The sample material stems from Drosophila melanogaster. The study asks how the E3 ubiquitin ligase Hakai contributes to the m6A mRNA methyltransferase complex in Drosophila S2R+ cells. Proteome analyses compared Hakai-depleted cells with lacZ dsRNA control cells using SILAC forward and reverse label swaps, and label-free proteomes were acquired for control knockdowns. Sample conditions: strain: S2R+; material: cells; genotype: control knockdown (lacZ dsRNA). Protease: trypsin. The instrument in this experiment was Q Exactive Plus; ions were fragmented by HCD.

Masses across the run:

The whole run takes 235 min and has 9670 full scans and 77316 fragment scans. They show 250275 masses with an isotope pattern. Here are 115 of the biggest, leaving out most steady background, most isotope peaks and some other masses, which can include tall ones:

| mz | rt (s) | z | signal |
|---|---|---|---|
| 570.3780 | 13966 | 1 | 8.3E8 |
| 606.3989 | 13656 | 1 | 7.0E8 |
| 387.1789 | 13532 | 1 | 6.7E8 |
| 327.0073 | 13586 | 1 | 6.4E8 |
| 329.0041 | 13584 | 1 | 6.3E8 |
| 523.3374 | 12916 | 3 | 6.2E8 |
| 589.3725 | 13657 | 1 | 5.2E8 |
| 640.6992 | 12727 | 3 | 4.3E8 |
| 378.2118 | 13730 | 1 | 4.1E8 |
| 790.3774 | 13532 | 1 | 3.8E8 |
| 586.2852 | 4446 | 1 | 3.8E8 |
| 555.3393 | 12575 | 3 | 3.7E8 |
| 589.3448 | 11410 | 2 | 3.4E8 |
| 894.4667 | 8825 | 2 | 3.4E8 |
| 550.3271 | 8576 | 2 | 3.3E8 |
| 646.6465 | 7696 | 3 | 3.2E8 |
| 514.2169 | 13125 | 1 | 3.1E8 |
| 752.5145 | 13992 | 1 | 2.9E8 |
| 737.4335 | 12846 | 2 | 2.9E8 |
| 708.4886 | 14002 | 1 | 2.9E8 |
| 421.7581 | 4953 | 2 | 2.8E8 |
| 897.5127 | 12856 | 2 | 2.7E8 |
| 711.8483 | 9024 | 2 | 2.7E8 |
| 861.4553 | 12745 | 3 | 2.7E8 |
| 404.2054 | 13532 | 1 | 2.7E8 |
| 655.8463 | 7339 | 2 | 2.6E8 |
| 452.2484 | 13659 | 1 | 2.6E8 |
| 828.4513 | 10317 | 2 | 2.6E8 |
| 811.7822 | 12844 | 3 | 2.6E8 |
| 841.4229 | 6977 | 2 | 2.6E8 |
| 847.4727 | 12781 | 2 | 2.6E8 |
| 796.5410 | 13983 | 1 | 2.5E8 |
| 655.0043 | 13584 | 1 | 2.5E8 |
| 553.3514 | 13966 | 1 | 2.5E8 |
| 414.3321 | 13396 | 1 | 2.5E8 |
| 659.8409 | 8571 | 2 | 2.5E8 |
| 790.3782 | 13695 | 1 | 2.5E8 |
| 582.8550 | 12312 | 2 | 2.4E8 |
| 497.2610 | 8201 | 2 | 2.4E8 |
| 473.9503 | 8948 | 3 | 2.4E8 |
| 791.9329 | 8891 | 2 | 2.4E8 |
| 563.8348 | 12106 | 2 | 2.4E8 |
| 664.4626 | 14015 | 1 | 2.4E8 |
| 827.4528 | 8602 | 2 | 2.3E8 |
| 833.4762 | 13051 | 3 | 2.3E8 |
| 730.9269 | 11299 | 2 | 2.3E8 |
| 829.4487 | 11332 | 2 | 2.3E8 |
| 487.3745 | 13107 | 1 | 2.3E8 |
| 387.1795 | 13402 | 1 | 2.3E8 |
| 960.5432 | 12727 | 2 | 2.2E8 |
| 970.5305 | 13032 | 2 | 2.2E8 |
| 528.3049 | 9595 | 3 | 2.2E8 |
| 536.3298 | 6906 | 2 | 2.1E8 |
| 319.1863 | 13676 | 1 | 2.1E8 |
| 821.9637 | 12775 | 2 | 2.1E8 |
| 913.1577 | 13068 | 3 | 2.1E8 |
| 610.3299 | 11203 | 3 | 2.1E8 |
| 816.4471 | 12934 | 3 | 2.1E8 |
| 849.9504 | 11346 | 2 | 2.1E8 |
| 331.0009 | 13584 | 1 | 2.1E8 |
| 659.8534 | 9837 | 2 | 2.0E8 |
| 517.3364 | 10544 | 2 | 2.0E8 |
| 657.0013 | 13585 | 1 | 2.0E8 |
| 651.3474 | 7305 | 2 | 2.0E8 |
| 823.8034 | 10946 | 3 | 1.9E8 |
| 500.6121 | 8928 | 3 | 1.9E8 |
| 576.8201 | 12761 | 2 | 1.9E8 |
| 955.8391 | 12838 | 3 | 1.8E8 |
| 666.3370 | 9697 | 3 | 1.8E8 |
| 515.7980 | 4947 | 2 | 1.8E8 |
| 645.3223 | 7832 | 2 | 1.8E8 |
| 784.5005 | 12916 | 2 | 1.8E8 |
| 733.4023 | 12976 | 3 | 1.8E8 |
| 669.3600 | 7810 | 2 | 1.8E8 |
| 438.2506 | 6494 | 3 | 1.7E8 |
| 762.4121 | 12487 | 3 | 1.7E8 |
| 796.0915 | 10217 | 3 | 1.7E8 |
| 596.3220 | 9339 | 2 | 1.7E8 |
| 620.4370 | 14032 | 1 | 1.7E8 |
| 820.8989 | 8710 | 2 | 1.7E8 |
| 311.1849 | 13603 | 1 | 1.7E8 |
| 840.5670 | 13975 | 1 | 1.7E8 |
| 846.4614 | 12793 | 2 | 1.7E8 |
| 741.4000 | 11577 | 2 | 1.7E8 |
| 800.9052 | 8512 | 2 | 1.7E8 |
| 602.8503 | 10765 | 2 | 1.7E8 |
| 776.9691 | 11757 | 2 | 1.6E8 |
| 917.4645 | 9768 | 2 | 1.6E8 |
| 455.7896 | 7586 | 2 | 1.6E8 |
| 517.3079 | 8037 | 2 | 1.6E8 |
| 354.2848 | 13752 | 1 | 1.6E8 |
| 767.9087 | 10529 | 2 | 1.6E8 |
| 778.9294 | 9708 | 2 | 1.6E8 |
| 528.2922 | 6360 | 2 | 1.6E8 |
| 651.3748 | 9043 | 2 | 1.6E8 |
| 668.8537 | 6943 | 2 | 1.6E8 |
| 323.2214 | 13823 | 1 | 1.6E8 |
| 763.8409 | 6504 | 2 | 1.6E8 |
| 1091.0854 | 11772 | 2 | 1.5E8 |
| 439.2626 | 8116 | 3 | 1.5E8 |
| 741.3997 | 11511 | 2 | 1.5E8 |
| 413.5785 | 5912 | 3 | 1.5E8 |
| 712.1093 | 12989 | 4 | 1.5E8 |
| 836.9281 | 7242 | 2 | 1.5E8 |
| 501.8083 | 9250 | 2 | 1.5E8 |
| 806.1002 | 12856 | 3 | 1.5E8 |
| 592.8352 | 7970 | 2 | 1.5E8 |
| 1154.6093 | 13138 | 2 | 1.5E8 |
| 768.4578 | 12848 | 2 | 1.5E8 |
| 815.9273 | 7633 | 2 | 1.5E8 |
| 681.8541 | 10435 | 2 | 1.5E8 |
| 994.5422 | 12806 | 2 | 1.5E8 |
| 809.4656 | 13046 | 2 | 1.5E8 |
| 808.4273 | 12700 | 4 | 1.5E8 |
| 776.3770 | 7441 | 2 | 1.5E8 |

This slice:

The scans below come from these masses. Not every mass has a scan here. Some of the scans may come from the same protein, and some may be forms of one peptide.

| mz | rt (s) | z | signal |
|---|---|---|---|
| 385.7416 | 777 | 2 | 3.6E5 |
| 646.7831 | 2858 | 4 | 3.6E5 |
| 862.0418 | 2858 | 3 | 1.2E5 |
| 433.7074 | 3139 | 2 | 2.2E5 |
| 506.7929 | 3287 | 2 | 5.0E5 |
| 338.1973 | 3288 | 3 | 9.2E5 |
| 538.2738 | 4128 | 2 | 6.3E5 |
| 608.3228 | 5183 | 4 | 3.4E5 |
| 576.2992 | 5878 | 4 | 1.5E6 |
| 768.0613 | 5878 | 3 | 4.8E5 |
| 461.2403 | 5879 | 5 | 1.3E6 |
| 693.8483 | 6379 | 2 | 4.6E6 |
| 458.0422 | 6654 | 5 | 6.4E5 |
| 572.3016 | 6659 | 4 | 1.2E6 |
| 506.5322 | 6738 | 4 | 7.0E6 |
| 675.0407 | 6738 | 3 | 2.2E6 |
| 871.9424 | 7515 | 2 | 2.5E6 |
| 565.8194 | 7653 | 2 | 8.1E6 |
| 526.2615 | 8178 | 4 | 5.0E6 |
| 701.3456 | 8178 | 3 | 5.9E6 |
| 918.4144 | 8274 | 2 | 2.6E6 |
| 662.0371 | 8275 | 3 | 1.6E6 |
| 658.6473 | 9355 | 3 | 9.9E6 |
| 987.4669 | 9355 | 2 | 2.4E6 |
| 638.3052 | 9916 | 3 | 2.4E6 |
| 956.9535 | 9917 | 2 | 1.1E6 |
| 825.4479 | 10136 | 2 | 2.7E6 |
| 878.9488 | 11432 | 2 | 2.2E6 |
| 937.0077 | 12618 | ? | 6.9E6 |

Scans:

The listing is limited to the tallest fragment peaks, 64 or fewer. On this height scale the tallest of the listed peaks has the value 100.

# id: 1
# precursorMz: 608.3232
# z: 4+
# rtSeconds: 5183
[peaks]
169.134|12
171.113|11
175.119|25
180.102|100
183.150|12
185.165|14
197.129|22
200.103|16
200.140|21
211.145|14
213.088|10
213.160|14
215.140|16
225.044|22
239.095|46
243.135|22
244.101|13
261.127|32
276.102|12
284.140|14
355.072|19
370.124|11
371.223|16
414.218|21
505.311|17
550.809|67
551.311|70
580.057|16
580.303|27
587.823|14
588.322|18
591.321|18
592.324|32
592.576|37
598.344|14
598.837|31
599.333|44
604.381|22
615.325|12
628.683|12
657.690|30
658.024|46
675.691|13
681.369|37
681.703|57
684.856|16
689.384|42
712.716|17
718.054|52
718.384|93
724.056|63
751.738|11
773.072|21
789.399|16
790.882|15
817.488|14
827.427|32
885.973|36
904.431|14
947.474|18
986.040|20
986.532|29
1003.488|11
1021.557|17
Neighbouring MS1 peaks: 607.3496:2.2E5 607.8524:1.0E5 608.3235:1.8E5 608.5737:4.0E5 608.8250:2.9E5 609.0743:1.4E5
Fragment ions: 197.129 is b2-CH4SO, 261.127 is b2, 371.223 is y6 2+, 505.311 is y4, 580.057 is y19 4+, 580.303 is y19 4+ M+1, 592.324 is prec-CH4SO 4+, 592.576 is prec-CH4SO 4+ M+1, 604.381 is y5, 628.683 is y15 3+, 657.690 is y16 3+, 658.024 is y16 3+ M+1, 681.369 is y17 3+, 681.703 is y17 3+ M+1, 684.856 is y11 2+, 724.056 is y18 3+, 773.072 is y19 3+, 789.399 is b7-H2O, 885.973 is y14 2+, 986.040 is y16 2+, 1021.557 is y17 2+
Proposed peptides: {"LM(+15.99)QASIFVRPHETYHVTTRK": 0.99}
Protein: FI03643p (polybromo-RA, B7FNJ0)

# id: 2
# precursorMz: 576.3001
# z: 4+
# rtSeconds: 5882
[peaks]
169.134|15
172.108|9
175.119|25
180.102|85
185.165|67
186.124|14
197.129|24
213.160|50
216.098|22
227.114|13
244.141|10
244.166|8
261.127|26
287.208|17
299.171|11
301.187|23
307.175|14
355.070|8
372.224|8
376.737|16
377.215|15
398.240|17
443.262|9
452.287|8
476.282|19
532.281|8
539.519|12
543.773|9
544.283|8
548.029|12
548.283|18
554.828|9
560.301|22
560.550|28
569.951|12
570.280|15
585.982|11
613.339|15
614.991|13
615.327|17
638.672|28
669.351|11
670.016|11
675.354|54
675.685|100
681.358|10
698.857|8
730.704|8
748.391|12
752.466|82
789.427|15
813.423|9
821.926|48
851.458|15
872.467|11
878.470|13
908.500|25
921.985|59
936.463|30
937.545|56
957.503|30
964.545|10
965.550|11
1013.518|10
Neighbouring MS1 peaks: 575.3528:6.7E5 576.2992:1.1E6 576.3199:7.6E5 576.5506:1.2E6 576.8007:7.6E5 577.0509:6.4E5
Against scan 1, the neutral mass is about 128.09 Da lighter. The peaks in common include scan 1's b2. Moved by the same mass, divided by the ion's charge: that scan's y4 to 377.215 (y3 here), y5 to 476.282 (y4 here), y6 2+ to 307.175 (y5 2+ here), y14 2+ to 821.926 (y13 2+ here), y15 3+ to 585.982 (y14 3+ here).
Fragment ions: 175.119 is y1, 197.129 is b2-CH4SO, 261.127 is b2, 307.175 is y5 2+, 377.215 is y3, 476.282 is y4, 548.029 is y18 4+, 548.283 is y13 3+, 560.301 is prec-CH4SO 4+, 560.550 is prec-CH4SO 4+ M+1, 585.982 is y14 3+, 613.339 is y5, 614.991 is y15 3+, 615.327 is y15 3+ M+1, 638.672 is y16 3+, 681.358 is y17 3+, 698.857 is y11 2+, 748.391 is y12 2+, 821.926 is y13 2+, 878.470 is y14 2+, 921.985 is y15 2+, 957.503 is y16 2+
Proposed peptides: {"LM(+15.99)QASIFVRPHETYHVTTR": 0.99}
Protein: FI03643p (polybromo-RA, B7FNJ0)

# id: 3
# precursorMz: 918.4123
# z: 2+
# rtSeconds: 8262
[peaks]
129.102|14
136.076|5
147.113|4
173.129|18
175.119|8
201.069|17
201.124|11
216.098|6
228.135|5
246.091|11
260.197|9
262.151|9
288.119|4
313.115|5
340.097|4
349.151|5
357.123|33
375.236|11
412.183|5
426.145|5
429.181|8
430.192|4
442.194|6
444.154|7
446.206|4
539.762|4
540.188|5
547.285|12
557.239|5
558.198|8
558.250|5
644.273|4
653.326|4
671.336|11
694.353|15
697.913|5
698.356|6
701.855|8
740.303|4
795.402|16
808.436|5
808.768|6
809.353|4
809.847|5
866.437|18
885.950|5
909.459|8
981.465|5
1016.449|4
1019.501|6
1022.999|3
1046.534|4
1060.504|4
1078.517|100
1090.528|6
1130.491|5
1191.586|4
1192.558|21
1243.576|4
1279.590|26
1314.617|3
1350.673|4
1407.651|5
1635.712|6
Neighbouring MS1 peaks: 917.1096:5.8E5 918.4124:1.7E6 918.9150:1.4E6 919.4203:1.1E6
Fragment ions: 173.129 is a2, 175.119 is y1, 201.124 is b2, 216.098 is int. QS, 262.151 is y2, 288.119 is int. DAT, 357.123 is int. C(+125.05)Q, 375.236 is y3, 426.145 is int. C(+125.05)QS-H2O, 429.181 is b3, 444.154 is int. C(+125.05)QS, 539.762 is y10 2+, 547.285 is y5, 557.239 is b4, 558.198 is int. C(+125.05)QSN, 644.273 is b5, 694.353 is y6, 740.303 is b6-H2O, 795.402 is y7, 809.353 is y14-H2O 2+, 809.847 is y14-NH3 2+, 866.437 is y8, 981.465 is y9, 1060.504 is y10-H2O, 1078.517 is y10, 1192.558 is y11, 1279.590 is y12, 1407.651 is y13, 1635.712 is y14
Proposed peptides: {"SIC(+125.05)QSNPDATFGDISR": 0.99}
Protein: FI03643p (polybromo-RA, B7FNJ0)

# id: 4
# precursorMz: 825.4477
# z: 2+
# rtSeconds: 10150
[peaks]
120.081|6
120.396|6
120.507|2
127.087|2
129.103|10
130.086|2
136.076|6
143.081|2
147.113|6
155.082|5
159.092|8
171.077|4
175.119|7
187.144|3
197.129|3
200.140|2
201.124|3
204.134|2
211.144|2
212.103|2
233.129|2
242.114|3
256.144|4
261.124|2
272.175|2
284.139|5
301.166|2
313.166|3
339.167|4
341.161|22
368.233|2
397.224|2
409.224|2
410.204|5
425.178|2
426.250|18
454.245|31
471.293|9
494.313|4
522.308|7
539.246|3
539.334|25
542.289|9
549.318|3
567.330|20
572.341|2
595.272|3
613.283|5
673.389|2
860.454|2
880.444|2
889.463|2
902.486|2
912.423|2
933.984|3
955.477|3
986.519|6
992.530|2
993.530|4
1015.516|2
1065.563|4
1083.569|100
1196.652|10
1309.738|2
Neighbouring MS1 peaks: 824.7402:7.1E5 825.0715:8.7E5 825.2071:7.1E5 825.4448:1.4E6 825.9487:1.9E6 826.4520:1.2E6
Fragment ions: 127.087 is a2, 129.103 is y1-H2O, 130.086 is y1-NH3, 147.113 is y1, 155.082 is b2, 159.092 is Imm-W, 204.134 is y2, 211.144 is int. LP, 256.144 is int. PW-CO, 284.139 is int. PW, 313.166 is a3, 341.161 is b3, 397.224 is int. PWL, 426.250 is a4, 454.245 is b4, 471.293 is y5, 539.334 is a5, 542.289 is y11 2+, 549.318 is b5-H2O, 567.330 is b5, 572.341 is y6, 613.283 is int. PPSETT, 673.389 is y7, 889.463 is y9, 986.519 is y10, 1065.563 is y11-H2O, 1083.569 is y11, 1196.652 is y12, 1309.738 is y13
Proposed peptides: {"GPWLLPPSETTPGLGK": 0.99}
Protein: FI03643p (polybromo-RA, B7FNJ0)

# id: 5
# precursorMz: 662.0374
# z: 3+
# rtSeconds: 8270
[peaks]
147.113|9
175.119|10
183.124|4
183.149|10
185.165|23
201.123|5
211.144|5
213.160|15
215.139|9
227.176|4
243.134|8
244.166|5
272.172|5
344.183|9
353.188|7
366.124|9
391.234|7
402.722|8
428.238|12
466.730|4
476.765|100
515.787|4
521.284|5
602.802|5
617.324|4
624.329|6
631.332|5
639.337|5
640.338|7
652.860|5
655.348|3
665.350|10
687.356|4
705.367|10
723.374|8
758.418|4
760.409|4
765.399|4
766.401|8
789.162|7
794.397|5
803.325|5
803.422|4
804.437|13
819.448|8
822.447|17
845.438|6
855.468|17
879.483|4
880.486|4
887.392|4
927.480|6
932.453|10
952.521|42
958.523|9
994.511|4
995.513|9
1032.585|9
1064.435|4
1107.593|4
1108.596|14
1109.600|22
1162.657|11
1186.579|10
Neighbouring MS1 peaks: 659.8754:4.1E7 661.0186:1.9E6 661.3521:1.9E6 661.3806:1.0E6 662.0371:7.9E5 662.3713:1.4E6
Fragment ions: 175.119 is y1, 183.149 is int. PI-CO, 201.123 is int. TV, 211.144 is int. PI, 272.172 is y2, 353.188 is b7-H2O 2+, 402.722 is b8-H2O 2+, 428.238 is y8 2+, 476.765 is y9 2+, 521.284 is b5, 705.367 is b7-H2O, 723.374 is b7, 758.418 is y7, 804.437 is b8-H2O, 822.447 is b8, 855.468 is y8, 952.521 is y9, 1032.585 is b10, 1162.657 is y11
Proposed peptides: {"HAQLATTVPIPPSLAQSPR": 0.90}
Protein: FI03643p (polybromo-RA, B7FNJ0)

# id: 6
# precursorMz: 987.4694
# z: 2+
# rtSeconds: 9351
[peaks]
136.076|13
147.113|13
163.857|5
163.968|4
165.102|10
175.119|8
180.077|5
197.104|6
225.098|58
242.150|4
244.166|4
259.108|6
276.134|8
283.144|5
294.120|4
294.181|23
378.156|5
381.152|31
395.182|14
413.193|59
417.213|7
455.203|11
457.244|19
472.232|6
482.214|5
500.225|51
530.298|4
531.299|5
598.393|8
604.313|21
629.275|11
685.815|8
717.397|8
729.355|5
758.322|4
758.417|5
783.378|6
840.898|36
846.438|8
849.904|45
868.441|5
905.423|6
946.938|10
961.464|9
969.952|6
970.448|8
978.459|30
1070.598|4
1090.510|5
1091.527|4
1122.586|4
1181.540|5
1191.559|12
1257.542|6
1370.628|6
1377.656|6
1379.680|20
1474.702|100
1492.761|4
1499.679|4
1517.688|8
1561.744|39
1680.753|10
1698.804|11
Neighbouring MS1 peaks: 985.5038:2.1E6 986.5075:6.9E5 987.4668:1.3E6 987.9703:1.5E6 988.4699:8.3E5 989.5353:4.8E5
Fragment ions: 136.076 is Imm-Y, 147.113 is y1, 197.104 is int. HS-CO, 225.098 is int. HS, 259.108 is b2-NH3, 276.134 is b2, 294.181 is y2, 395.182 is b3-H2O, 413.193 is b3, 457.244 is y3, 472.232 is a4, 482.214 is b4-H2O, 500.225 is b4, 604.313 is y4, 629.275 is b11 2+, 685.815 is b12 2+, 717.397 is y5, 783.378 is b7, 840.898 is y14-H2O 2+, 846.438 is y6, 849.904 is y14 2+, 961.464 is y7, 978.459 is prec-H2O 2+, 1090.510 is y8, 1191.559 is y9, 1257.542 is b11, 1370.628 is b12, 1377.656 is y11, 1474.702 is y12, 1499.679 is b13-H2O, 1517.688 is b13, 1561.744 is y13, 1680.753 is b14, 1698.804 is y14
Proposed peptides: {"FQHSPSVTEDEIFYFK": 0.99}
Protein: FI03643p (polybromo-RA, B7FNJ0)

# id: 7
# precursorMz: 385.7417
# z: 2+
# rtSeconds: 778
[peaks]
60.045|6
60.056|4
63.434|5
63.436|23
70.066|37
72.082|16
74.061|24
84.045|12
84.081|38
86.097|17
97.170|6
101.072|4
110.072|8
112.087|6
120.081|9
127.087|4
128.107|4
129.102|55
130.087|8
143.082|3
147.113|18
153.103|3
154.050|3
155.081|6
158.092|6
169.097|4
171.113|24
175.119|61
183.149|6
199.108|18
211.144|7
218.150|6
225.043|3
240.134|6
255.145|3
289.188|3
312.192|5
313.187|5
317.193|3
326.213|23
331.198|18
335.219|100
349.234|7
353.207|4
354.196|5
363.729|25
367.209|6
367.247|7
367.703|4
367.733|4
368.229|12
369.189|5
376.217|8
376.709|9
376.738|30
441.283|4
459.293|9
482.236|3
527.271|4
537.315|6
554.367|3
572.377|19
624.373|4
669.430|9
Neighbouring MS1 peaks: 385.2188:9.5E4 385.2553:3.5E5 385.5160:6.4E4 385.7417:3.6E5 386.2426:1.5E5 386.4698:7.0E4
Fragment ions: 60.045 is Imm-S, 70.066 is Imm-P, 74.061 is a1, 84.081 is Imm-K-NH3, 86.097 is Imm-L/I, 129.102 is y1-H2O, 130.087 is y1-NH3, 147.113 is y1, 171.113 is a2, 183.149 is int. PI-CO, 199.108 is b2, 211.144 is int. PI, 312.192 is b3, 313.187 is y3-H2O, 326.213 is y6-H2O 2+, 331.198 is y3, 335.219 is y6 2+, 376.738 is prec-H2O 2+, 441.283 is y4-H2O, 459.293 is y4, 554.367 is y5-H2O, 572.377 is y5, 624.373 is b6, 669.430 is y6
Proposed peptides: {"TPIKPSK": 0.99}
Protein: FI03643p (polybromo-RA, B7FNJ0)

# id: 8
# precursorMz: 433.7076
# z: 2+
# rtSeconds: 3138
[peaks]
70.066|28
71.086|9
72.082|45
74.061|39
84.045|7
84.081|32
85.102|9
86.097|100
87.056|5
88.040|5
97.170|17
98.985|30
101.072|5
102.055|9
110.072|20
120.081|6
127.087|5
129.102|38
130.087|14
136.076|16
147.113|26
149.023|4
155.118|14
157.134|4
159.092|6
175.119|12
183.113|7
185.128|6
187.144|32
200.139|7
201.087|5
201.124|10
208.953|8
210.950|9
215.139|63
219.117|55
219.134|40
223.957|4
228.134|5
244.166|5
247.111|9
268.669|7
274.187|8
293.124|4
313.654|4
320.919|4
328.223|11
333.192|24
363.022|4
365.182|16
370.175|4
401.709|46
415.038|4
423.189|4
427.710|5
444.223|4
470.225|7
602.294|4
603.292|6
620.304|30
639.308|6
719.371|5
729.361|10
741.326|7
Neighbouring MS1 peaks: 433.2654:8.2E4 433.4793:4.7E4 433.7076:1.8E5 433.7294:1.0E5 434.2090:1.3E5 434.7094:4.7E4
Fragment ions: 72.082 is Imm-V, 74.061 is Imm-T, 84.045 is Imm-E-H2O, 84.081 is Imm-K-NH3, 102.055 is Imm-E, 129.102 is y1-H2O, 130.087 is y1-NH3, 147.113 is y1, 159.092 is Imm-W, 183.113 is b2-CH4SO, 219.117 is a2, 247.111 is b2, 333.192 is y2, 401.709 is prec-CH4SO 2+, 444.223 is y3-H2O, 470.225 is b5-CH4SO, 602.294 is y5-H2O, 620.304 is y5, 719.371 is y6
Proposed peptides: {"M(+15.99)VGTEWK": 0.98}
Protein: FI03643p (polybromo-RA, B7FNJ0)

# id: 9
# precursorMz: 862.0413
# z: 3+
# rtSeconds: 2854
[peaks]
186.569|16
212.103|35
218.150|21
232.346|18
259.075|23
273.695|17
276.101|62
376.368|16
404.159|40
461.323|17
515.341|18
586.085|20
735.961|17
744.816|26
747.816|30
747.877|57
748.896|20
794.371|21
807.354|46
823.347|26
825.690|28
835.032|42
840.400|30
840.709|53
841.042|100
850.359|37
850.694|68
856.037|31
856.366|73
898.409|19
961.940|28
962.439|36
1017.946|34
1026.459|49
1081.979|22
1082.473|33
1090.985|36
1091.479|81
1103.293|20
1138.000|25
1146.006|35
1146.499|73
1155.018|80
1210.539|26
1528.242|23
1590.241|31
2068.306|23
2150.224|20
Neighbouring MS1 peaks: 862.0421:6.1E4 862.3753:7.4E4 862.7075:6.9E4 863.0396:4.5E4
Fragment ions: 212.103 is b2-CH4SO, 218.150 is y2, 259.075 is b2-NH3, 276.101 is b2, 404.159 is b3, 794.371 is y7, 840.400 is y14 2+, 840.709 is prec-CH4SO 3+, 841.042 is prec-CH4SO 3+ M+1, 856.037 is prec-H2O 3+, 856.366 is prec-NH3 3+, 961.940 is y16 2+, 962.439 is y16 2+ M+1, 1017.946 is y17-NH3 2+, 1026.459 is y17 2+, 1081.979 is y18-H2O 2+, 1082.473 is y18-NH3 2+, 1090.985 is y18 2+, 1091.479 is y18 2+ M+1, 1146.006 is y19-H2O 2+, 1146.499 is y19-NH3 2+, 1155.018 is y19 2+, 1210.539 is y20-NH3 2+
Proposed peptides: {"M(+15.99)QQEEQDQEQDKEKDEFNAAK": 0.90}
Protein: FI03643p (polybromo-RA, B7FNJ0)

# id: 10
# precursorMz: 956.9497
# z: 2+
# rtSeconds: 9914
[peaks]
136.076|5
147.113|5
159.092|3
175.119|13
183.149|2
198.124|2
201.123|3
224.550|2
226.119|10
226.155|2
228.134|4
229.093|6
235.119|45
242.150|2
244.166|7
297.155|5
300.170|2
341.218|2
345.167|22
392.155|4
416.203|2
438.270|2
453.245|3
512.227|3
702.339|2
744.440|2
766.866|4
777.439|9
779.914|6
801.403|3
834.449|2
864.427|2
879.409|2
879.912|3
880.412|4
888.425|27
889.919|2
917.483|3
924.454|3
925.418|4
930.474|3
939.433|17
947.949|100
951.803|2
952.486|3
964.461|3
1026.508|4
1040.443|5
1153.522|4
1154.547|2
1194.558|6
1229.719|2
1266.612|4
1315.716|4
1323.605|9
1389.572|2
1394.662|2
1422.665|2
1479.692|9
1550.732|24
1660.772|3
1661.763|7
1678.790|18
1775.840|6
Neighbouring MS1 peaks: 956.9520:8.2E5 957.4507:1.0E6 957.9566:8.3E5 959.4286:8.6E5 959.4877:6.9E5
Fragment ions: 136.076 is Imm-Y, 159.092 is Imm-W, 175.119 is y1, 198.124 is int. PQ-CO, 226.119 is int. PQ, 228.134 is int. AGV, 235.119 is b2, 297.155 is int. PQA, 300.170 is int. LW, 345.167 is b3-H2O, 416.203 is b4-H2O, 453.245 is int. PQAGV, 702.339 is y4, 766.866 is y12-H2O 2+, 801.403 is y5, 879.912 is y14-NH3 2+, 880.412 is y14-NH3 2+ M+1, 888.425 is y14 2+, 947.949 is prec-H2O 2+, 1194.558 is y8, 1323.605 is y9, 1422.665 is y10, 1479.692 is y11, 1550.732 is y12, 1660.772 is y13-H2O, 1661.763 is y13-NH3, 1678.790 is y13, 1775.840 is y14
Proposed peptides: {"HPQAGVETEYVC(+125.05)LWR": 0.99}
Protein: FI03643p (polybromo-RA, B7FNJ0)

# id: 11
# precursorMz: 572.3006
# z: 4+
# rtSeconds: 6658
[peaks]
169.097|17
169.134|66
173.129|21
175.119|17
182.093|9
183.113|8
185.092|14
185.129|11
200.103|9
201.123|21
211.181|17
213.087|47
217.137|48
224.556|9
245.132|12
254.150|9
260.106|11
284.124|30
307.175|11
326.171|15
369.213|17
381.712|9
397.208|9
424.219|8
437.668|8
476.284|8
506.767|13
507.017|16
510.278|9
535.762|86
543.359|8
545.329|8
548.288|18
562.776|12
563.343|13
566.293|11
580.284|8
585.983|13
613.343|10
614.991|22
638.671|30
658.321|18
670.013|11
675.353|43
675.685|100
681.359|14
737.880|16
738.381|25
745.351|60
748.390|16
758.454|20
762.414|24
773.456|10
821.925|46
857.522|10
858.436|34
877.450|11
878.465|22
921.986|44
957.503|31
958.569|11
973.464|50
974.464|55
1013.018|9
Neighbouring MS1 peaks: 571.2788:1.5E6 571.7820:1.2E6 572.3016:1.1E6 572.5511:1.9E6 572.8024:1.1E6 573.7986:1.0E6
Relative to scan 2, the neutral mass is about 16.00 Da lighter. Shared peaks include that scan's y13 3+, y14 2+, y14 3+, y15 2+, y15 3+, y16 2+, y16 3+ and y17 3+. Moved by the same mass: that scan's b2 to 245.132.
Fragment ions: 175.119 is y1, 217.137 is a2, 245.132 is b2, 307.175 is y5 2+, 476.284 is y4, 548.288 is y13 3+, 585.983 is y14 3+, 613.343 is y5, 614.991 is y15 3+, 638.671 is y16 3+, 681.359 is y17 3+, 748.390 is y12 2+, 821.925 is y13 2+, 877.450 is y7, 878.465 is y14 2+, 921.986 is y15 2+, 957.503 is y16 2+, 1013.018 is y17-NH3 2+
Proposed peptides: {"LMQASIFVRPHETYHVTTR": 0.99}
Protein: FI03643p (polybromo-RA, B7FNJ0)
Likely co-fragmented peptide: APDLSSFNYK, 2+, precursor 571.28. Ions: 169.097 is b2, 284.124 is b3, 397.208 is b4, 424.219 is y3, 658.321 is y5, 745.351 is y6, 858.436 is y7, 973.464 is y8

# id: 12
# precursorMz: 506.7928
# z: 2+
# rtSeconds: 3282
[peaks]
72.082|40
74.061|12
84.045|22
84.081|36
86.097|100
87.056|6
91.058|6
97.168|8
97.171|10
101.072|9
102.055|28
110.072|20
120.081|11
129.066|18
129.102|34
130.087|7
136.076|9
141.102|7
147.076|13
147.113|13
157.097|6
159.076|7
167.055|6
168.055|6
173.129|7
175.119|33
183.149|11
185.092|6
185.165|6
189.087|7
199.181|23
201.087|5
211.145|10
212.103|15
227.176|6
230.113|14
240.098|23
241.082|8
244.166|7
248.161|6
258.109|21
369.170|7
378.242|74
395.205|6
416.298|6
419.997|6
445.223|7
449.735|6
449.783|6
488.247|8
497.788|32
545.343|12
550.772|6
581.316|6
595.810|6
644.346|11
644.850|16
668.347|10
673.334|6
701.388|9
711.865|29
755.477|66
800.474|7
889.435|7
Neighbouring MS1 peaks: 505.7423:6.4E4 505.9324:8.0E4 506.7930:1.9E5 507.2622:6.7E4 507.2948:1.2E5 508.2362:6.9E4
Fragment ions: 84.045 is Imm-E-H2O, 84.081 is Imm-K-NH3, 86.097 is Imm-L/I, 101.072 is Imm-Q, 102.055 is a1, 175.119 is y1, 183.149 is int. PL-CO, 211.145 is int. PL, 230.113 is a2, 240.098 is b2-H2O, 241.082 is b2-NH3, 258.109 is b2, 378.242 is y6 2+, 416.298 is y3, 497.788 is prec-H2O 2+, 545.343 is y4, 755.477 is y6
Proposed peptides: {"EQPLELKR": 0.85}
Protein: FI03643p (polybromo-RA, B7FNJ0)

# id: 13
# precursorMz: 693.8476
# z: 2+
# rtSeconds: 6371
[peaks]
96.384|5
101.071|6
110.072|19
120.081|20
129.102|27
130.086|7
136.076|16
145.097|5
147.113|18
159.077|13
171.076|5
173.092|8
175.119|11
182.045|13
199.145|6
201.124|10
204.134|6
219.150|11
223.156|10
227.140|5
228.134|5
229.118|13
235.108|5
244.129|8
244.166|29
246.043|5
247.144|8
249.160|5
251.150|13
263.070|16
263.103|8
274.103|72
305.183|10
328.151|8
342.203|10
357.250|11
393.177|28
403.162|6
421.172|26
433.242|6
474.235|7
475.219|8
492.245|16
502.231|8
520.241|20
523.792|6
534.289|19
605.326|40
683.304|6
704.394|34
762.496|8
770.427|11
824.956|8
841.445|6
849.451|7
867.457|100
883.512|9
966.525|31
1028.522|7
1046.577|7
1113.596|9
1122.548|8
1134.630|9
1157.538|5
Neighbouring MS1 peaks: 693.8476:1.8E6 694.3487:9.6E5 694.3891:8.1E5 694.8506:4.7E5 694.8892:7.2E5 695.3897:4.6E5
Fragment ions: 101.071 is Imm-Q, 120.081 is Imm-F, 129.102 is y1-H2O, 130.086 is y1-NH3, 136.076 is Imm-Y, 145.097 is int. AT-CO, 147.113 is y1, 159.077 is b2, 173.092 is int. AT, 204.134 is y2, 219.150 is int. FV-CO, 235.108 is int. DF-CO, 247.144 is int. FV, 263.103 is int. DF, 274.103 is b3, 305.183 is y3, 393.177 is a4, 403.162 is b4-H2O, 421.172 is b4, 433.242 is y4, 492.245 is a5, 502.231 is b5-H2O, 520.241 is b5, 534.289 is y5, 605.326 is y6, 683.304 is b6, 704.394 is y7, 849.451 is y8-H2O, 867.457 is y8, 966.525 is y9, 1113.596 is y10
Proposed peptides: {"TGDFVYVATQTGK": 0.99}
Protein: FI03643p (polybromo-RA, B7FNJ0)

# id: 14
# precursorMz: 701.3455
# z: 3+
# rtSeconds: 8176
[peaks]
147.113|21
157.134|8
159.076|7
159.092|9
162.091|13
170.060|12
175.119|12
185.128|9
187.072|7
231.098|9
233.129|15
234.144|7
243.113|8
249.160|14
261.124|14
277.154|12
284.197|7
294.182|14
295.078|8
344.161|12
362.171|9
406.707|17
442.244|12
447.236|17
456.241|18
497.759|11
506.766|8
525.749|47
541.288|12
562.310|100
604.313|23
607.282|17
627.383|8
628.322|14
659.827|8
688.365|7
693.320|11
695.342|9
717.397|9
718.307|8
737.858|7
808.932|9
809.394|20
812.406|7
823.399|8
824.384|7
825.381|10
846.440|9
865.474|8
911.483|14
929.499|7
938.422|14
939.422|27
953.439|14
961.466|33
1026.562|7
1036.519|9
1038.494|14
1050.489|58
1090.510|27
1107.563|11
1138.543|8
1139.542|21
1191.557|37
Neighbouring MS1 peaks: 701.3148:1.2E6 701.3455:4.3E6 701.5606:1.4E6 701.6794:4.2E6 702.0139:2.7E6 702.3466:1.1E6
Compared with scan 6, the neutral mass is about 128.09 Da heavier. Recurring here: that scan's y1, y2, y4, y5, y6, y7, y8 and y9. Moved by the same mass, divided by the ion's charge: scan 6's b3 to 541.288 (b4 here), b4 to 628.322 (b5 here), b11 2+ to 693.320 (b12 2+ here).
Fragment ions: 147.113 is y1, 277.154 is y2-NH3, 294.182 is y2, 406.707 is b7 2+, 447.236 is b8-H2O 2+, 456.241 is b8 2+, 497.759 is b9-H2O 2+, 506.766 is b9 2+, 541.288 is b4, 604.313 is y4, 628.322 is b5, 693.320 is b12 2+, 695.342 is prec-H2O 3+, 717.397 is y5, 737.858 is y12 2+, 812.406 is b7, 823.399 is b14 2+, 846.440 is y6, 961.466 is y7, 1090.510 is y8, 1191.557 is y9
Proposed peptides: {"KFQHSPSVTEDEIFYFK": 0.99}
Protein: FI03643p (polybromo-RA, B7FNJ0)

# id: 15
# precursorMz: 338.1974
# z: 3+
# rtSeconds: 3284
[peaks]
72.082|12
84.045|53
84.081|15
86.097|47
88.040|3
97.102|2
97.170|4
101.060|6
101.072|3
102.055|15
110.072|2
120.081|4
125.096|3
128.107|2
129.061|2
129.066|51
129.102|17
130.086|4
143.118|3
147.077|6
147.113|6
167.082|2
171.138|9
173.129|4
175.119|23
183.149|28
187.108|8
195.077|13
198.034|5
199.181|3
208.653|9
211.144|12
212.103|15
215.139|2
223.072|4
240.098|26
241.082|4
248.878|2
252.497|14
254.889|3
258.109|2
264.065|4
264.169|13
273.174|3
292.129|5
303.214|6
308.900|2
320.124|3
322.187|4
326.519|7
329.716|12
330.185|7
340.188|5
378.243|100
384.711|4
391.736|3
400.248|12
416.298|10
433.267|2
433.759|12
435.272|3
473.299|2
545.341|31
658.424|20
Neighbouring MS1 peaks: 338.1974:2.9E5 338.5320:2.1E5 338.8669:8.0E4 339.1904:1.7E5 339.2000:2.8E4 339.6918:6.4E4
The same neutral mass as scan 12, in a different charge state and at about the same time. Shared peaks include that scan's b2, y1, y3, y4 and y6 2+.
Fragment ions: 84.045 is Imm-E-H2O, 84.081 is Imm-K-NH3, 86.097 is Imm-L/I, 101.072 is Imm-Q, 102.055 is a1, 175.119 is y1, 183.149 is int. PL-CO, 208.653 is y3 2+, 211.144 is int. PL, 240.098 is b2-H2O, 241.082 is b2-NH3, 252.497 is y6 3+, 258.109 is b2, 264.169 is y4-H2O 2+, 273.174 is y4 2+, 303.214 is y2, 329.716 is y5 2+, 340.188 is int. PLE, 378.243 is y6 2+, 416.298 is y3, 433.267 is y7-H2O 2+, 433.759 is y7-NH3 2+, 545.341 is y4, 658.424 is y5
Proposed peptides: {"EQPLELKR": 0.99}
Protein: FI03643p (polybromo-RA, B7FNJ0)

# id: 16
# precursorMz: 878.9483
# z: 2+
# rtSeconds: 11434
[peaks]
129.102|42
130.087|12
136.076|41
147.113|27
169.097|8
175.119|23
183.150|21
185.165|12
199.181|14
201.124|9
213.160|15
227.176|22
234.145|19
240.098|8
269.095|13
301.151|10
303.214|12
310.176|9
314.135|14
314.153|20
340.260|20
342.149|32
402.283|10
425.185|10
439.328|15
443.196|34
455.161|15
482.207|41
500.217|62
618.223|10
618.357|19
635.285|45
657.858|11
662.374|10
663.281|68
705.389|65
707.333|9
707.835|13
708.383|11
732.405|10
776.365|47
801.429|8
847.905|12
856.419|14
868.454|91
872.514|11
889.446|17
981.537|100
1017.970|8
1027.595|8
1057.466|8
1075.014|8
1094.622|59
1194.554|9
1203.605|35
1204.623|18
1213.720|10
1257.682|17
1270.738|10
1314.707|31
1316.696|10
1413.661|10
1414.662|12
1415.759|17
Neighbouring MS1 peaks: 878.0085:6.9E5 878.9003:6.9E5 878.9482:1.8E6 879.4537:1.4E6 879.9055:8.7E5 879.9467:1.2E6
Fragment ions: 129.102 is y1-H2O, 130.087 is y1-NH3, 136.076 is Imm-Y, 147.113 is y1, 199.181 is int. IL-CO, 227.176 is int. IL, 303.214 is y2, 314.153 is a2, 342.149 is b2, 402.283 is y3, 425.185 is b3-H2O, 443.196 is b3, 482.207 is b4-H2O, 500.217 is b4, 618.357 is y5, 635.285 is a5, 657.858 is y11 2+, 663.281 is b5, 705.389 is y6, 708.383 is y12 2+, 776.365 is b6, 868.454 is y7, 889.446 is b7, 981.537 is y8, 1094.622 is y9, 1257.682 is y10, 1314.707 is y11, 1415.759 is y12
Proposed peptides: {"C(+125.05)LTGYILYSSEVRK": 0.99}
Protein: FI03643p (polybromo-RA, B7FNJ0)

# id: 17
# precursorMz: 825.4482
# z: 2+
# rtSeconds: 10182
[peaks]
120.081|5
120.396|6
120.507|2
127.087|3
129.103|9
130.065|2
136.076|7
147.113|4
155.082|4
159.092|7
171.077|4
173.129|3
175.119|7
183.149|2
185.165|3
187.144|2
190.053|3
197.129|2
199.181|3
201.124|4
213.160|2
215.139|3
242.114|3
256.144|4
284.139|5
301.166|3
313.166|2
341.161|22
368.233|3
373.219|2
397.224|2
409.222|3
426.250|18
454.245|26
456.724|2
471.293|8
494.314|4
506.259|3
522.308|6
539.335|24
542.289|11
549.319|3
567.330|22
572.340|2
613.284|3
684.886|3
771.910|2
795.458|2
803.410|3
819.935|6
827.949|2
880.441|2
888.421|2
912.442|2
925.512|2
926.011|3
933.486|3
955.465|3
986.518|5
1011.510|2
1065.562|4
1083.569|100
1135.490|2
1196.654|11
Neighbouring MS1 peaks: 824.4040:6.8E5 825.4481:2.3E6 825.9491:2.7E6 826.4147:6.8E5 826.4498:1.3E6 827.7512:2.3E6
Same precursor as scan 4. The peaks in common include that scan's b5, y1, y5, y6, y10, y11, y11 2+ and y12.
Fragment ions: 127.087 is a2, 129.103 is y1-H2O, 147.113 is y1, 155.082 is b2, 159.092 is Imm-W, 256.144 is int. PW-CO, 284.139 is int. PW, 313.166 is a3, 341.161 is b3, 397.224 is int. PWL, 426.250 is a4, 454.245 is b4, 471.293 is y5, 539.335 is a5, 542.289 is y11 2+, 549.319 is b5-H2O, 567.330 is b5, 572.340 is y6, 613.284 is int. PPSETT, 986.518 is y10, 1065.562 is y11-H2O, 1083.569 is y11, 1196.654 is y12
Proposed peptides: {"GPWLLPPSETTPGLGK": 0.99}
Protein: FI03643p (polybromo-RA, B7FNJ0)

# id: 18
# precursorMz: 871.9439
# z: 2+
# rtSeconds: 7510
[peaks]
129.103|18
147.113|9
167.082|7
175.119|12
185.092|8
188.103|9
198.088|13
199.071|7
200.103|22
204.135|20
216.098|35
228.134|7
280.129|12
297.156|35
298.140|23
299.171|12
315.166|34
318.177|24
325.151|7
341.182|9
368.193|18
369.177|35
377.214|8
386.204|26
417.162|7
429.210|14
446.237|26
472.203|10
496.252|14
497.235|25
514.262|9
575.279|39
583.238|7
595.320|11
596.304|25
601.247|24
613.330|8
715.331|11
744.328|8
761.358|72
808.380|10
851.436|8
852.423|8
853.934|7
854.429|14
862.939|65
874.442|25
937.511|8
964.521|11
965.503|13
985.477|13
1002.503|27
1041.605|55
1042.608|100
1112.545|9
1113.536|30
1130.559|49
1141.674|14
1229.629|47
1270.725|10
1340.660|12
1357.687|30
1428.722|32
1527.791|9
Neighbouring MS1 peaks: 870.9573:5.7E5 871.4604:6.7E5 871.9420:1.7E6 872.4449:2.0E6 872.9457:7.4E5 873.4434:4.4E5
Fragment ions: 129.103 is y1-H2O, 147.113 is y1, 188.103 is a2, 198.088 is b2-H2O, 199.071 is b2-NH3, 200.103 is int. AQ, 204.135 is y2, 216.098 is b2, 228.134 is int. QV, 297.156 is b3-H2O, 298.140 is b3-NH3, 299.171 is int. VAQ, 315.166 is b3, 318.177 is y3, 368.193 is b4-H2O, 369.177 is b4-NH3, 386.204 is b4, 429.210 is y4-NH3, 446.237 is y4, 496.252 is b5-H2O, 497.235 is b5-NH3, 514.262 is b5, 575.279 is y5, 595.320 is b6-H2O, 596.304 is b6-NH3, 613.330 is b6, 744.328 is y6-NH3, 761.358 is y6, 851.436 is b8-H2O, 852.423 is b8-NH3, 862.939 is prec-H2O 2+, 874.442 is y7, 964.521 is b9-H2O, 965.503 is b9-NH3, 985.477 is y8-NH3, 1002.503 is y8, 1112.545 is y9-H2O, 1113.536 is y9-NH3, 1130.559 is y9, 1229.629 is y10, 1340.660 is y11-NH3, 1357.687 is y11, 1428.722 is y12, 1527.791 is y13
Proposed peptides: {"QSVAQVQQIWEQNGK": 0.99}
Protein: FI03643p (polybromo-RA, B7FNJ0)

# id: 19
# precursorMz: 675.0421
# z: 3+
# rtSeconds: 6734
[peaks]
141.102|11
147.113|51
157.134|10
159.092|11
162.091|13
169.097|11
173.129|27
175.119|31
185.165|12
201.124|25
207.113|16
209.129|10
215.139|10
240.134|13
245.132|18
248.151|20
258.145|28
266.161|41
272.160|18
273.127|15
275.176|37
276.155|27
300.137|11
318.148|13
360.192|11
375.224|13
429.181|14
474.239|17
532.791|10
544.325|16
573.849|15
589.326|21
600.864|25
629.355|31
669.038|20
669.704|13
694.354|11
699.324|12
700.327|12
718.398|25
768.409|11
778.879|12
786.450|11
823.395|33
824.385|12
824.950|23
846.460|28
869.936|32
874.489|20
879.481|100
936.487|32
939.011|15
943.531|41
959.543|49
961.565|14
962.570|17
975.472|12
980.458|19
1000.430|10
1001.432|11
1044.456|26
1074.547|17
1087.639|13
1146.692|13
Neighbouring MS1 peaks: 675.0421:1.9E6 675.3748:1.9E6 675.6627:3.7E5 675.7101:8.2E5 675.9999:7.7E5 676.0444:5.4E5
Fragment ions: 147.113 is y1, 215.139 is int. TL, 248.151 is b2-H2O, 258.145 is y2-H2O, 266.161 is b2, 276.155 is y2, 375.224 is y3, 532.791 is b9 2+, 544.325 is y9 2+, 600.864 is y10 2+, 629.355 is y16 3+, 669.038 is prec-H2O 3+, 694.354 is b6, 718.398 is y6, 768.409 is b13 2+, 786.450 is y13 2+, 823.395 is b7, 824.950 is b14 2+, 846.460 is y7, 874.489 is b15 2+, 879.481 is y15 2+, 936.487 is b8, 939.011 is b16 2+, 943.531 is y16 2+, 959.543 is y8, 1087.639 is y9
Proposed peptides: {"HKGELEELKLQETLVEK": 0.99}
Protein: FI03643p (polybromo-RA, B7FNJ0)

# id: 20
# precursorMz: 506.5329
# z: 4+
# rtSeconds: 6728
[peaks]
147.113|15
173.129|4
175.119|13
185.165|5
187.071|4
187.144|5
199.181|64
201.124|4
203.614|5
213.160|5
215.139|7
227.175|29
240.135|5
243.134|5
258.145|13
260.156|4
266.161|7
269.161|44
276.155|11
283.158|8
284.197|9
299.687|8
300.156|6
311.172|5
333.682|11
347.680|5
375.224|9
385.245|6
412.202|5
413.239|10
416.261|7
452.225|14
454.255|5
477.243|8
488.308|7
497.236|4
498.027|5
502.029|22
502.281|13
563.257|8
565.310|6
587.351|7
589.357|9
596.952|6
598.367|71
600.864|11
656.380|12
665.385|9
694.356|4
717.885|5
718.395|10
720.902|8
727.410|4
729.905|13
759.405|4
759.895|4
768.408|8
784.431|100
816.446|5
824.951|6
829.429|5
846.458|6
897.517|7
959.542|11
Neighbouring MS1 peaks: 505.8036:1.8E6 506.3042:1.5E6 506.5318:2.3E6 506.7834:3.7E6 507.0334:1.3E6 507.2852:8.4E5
The same neutral mass as scan 19, in a different charge state and at about the same time. The peaks in common include that scan's b14 2+, y1, y2, y3, y6, y7, y8 and y10 2+.
Fragment ions: 147.113 is y1, 258.145 is y2-H2O, 266.161 is b2, 276.155 is y2, 283.158 is b5 2+, 300.156 is int. GEL, 347.680 is b6 2+, 375.224 is y3, 412.202 is b7 2+, 452.225 is b4, 488.308 is y4, 502.029 is prec-H2O 4+, 502.281 is prec-NH3 4+, 565.310 is b5, 589.357 is y5, 600.864 is y10 2+, 656.380 is y11-H2O 2+, 665.385 is y11 2+, 694.356 is b6, 717.885 is b12 2+, 718.395 is y6, 720.902 is y12-H2O 2+, 729.905 is y12 2+, 759.405 is b13-H2O 2+, 759.895 is b13-NH3 2+, 768.408 is b13 2+, 824.951 is b14 2+, 829.429 is y7-NH3, 846.458 is y7, 959.542 is y8
Proposed peptides: {"HKGELEELKLQETLVEK": 0.99}
Protein: FI03643p (polybromo-RA, B7FNJ0)

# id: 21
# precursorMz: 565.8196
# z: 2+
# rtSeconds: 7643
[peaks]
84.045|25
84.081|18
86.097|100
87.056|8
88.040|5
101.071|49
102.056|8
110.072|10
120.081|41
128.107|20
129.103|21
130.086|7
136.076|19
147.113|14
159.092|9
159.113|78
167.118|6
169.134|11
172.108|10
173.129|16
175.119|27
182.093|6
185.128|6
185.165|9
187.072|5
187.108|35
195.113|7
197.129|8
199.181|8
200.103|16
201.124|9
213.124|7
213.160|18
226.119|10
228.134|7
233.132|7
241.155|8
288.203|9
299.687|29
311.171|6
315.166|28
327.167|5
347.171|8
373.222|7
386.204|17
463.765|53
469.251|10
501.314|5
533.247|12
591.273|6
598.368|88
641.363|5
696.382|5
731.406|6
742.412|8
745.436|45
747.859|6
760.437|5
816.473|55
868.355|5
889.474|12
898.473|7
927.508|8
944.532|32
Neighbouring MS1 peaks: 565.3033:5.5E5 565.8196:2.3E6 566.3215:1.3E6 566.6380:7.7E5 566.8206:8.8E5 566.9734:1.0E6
Fragment ions: 84.045 is Imm-Q-NH3, 86.097 is Imm-L/I, 87.056 is Imm-N, 101.071 is Imm-Q, 120.081 is Imm-F, 159.113 is a2, 172.108 is int. QA-CO, 175.119 is y1, 185.165 is int. VL-CO, 187.108 is b2, 200.103 is int. QA, 213.160 is int. VL, 228.134 is int. VQ, 288.203 is y2, 299.687 is y5 2+, 311.171 is int. PNV, 315.166 is b3, 347.171 is int. QAF, 373.222 is y6 2+, 386.204 is b4, 501.314 is y4, 598.368 is y5, 745.436 is y6, 816.473 is y7, 927.508 is y8-NH3, 944.532 is y8
Proposed peptides: {"SVQAFPNVLR": 0.99}
Protein: FI03643p (polybromo-RA, B7FNJ0)

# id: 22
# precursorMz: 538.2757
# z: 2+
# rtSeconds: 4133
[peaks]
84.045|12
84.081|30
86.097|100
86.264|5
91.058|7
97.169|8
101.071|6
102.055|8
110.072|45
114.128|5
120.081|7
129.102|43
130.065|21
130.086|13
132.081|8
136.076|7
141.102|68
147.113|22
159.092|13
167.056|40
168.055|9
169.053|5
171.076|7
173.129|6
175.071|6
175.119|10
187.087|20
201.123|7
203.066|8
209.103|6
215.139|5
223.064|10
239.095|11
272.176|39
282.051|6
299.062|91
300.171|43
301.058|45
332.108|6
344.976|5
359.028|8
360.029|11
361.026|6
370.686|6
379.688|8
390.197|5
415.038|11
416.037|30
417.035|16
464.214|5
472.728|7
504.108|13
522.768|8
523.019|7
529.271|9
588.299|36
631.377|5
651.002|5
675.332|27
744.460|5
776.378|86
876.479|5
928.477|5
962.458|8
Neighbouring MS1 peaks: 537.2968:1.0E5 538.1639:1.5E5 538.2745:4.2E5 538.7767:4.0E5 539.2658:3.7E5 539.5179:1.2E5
Fragment ions: 84.045 is Imm-E-H2O, 84.081 is Imm-K-NH3, 86.097 is Imm-L/I, 102.055 is Imm-E, 129.102 is y1-H2O, 130.086 is y1-NH3, 147.113 is y1, 159.092 is Imm-W, 272.176 is a2, 300.171 is b2, 379.688 is y7-H2O 2+, 390.197 is y3, 472.728 is y8-H2O 2+, 529.271 is prec-H2O 2+, 588.299 is y5, 675.332 is y6, 776.378 is y7, 962.458 is y8
Proposed peptides: {"LWTSPTNEK": 0.99}
Protein: FI03643p (polybromo-RA, B7FNJ0)

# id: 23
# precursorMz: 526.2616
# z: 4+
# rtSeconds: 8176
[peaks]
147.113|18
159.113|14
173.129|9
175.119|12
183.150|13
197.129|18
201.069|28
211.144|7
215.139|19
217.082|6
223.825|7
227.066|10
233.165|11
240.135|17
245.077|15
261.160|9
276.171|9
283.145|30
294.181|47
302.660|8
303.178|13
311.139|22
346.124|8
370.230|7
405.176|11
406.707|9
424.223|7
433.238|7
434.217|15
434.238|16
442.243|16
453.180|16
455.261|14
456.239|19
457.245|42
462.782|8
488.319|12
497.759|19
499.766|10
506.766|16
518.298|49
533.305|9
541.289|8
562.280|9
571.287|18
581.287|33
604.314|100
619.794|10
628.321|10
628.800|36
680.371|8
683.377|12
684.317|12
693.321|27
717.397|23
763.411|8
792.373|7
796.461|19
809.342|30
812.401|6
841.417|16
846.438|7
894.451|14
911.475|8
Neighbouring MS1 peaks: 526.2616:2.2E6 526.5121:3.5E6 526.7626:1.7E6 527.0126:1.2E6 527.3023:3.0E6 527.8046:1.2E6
The same neutral mass as scan 14, at another charge and at about the same time. Shared peaks include scan 14's b8 2+, b9 2+, b12 2+, y1, y2, y4, y5 and y6.
Fragment ions: 147.113 is y1, 217.082 is int. ED-CO, 227.066 is int. ED-H2O, 233.165 is int. IF-CO, 245.077 is int. ED, 261.160 is int. IF, 276.171 is b2, 283.145 is int. FY-CO, 294.181 is y2, 302.660 is y4 2+, 311.139 is int. FY, 346.124 is int. TED, 406.707 is b7 2+, 424.223 is int. IFY, 456.239 is b8 2+, 457.245 is y3, 497.759 is b9-H2O 2+, 506.766 is b9 2+, 541.289 is b4, 562.280 is b10-H2O 2+, 571.287 is b10 2+, 604.314 is y4, 619.794 is b11-H2O 2+, 628.321 is b5, 628.800 is b11 2+, 684.317 is b12-H2O 2+, 693.321 is b12 2+, 717.397 is y5, 812.401 is b7, 846.438 is y6, 894.451 is b8-NH3, 911.475 is b8
Proposed peptides: {"KFQHSPSVTEDEIFYFK": 0.99}
Protein: FI03643p (polybromo-RA, B7FNJ0)

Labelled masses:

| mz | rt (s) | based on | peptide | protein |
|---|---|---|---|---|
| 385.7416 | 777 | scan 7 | TPIKPSK | polybromo-RA |
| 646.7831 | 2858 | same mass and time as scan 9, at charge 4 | M(+15.99)QQEEQDQEQDKEKDEFNAAK | polybromo-RA |
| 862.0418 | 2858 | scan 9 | M(+15.99)QQEEQDQEQDKEKDEFNAAK | polybromo-RA |
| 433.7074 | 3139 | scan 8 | M(+15.99)VGTEWK | polybromo-RA |
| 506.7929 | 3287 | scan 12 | EQPLELKR | polybromo-RA |
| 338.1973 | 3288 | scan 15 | EQPLELKR | polybromo-RA |
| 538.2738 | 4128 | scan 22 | LWTSPTNEK | polybromo-RA |
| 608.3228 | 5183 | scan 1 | LM(+15.99)QASIFVRPHETYHVTTRK | polybromo-RA |
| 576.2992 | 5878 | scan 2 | LM(+15.99)QASIFVRPHETYHVTTR | polybromo-RA |
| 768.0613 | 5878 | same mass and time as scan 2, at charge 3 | LM(+15.99)QASIFVRPHETYHVTTR | polybromo-RA |
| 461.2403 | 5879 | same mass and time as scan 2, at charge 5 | LM(+15.99)QASIFVRPHETYHVTTR | polybromo-RA |
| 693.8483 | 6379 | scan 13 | TGDFVYVATQTGK | polybromo-RA |
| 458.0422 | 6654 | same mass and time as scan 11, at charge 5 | LMQASIFVRPHETYHVTTR | polybromo-RA |
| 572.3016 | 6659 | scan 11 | LMQASIFVRPHETYHVTTR | polybromo-RA |
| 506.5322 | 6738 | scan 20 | HKGELEELKLQETLVEK | polybromo-RA |
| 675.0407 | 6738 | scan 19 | HKGELEELKLQETLVEK | polybromo-RA |
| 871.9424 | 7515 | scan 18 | QSVAQVQQIWEQNGK | polybromo-RA |
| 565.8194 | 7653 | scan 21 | SVQAFPNVLR | polybromo-RA |
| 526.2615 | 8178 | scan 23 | KFQHSPSVTEDEIFYFK | polybromo-RA |
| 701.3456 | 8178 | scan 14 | KFQHSPSVTEDEIFYFK | polybromo-RA |
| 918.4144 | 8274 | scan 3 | SIC(+125.05)QSNPDATFGDISR | polybromo-RA |
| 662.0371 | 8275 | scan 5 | HAQLATTVPIPPSLAQSPR | polybromo-RA |
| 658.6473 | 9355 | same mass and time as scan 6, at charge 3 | FQHSPSVTEDEIFYFK | polybromo-RA |
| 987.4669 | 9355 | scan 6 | FQHSPSVTEDEIFYFK | polybromo-RA |
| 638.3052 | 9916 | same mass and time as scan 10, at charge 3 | HPQAGVETEYVC(+125.05)LWR | polybromo-RA |
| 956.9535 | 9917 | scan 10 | HPQAGVETEYVC(+125.05)LWR | polybromo-RA |
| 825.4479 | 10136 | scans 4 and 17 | GPWLLPPSETTPGLGK | polybromo-RA |
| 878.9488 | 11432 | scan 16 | C(+125.05)LTGYILYSSEVRK | polybromo-RA |
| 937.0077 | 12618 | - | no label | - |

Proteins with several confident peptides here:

- Scans 1, 2, 3, 4, 5, 6, 7, 8, 9, 10, 11, 12, 13, 14, 15, 16, 17, 18, 19, 20, 21, 22 and 23: 18 peptides of FI03643p (polybromo-RA, B7FNJ0). These scans cover residues 919-939, 974-1002, 1082-1089, 1101-1117, 1150-1177, 1182-1197, 1267-1290, 1345-1381, 1465-1479, 1487-1496 and 1529-1547 of its 1680 residues.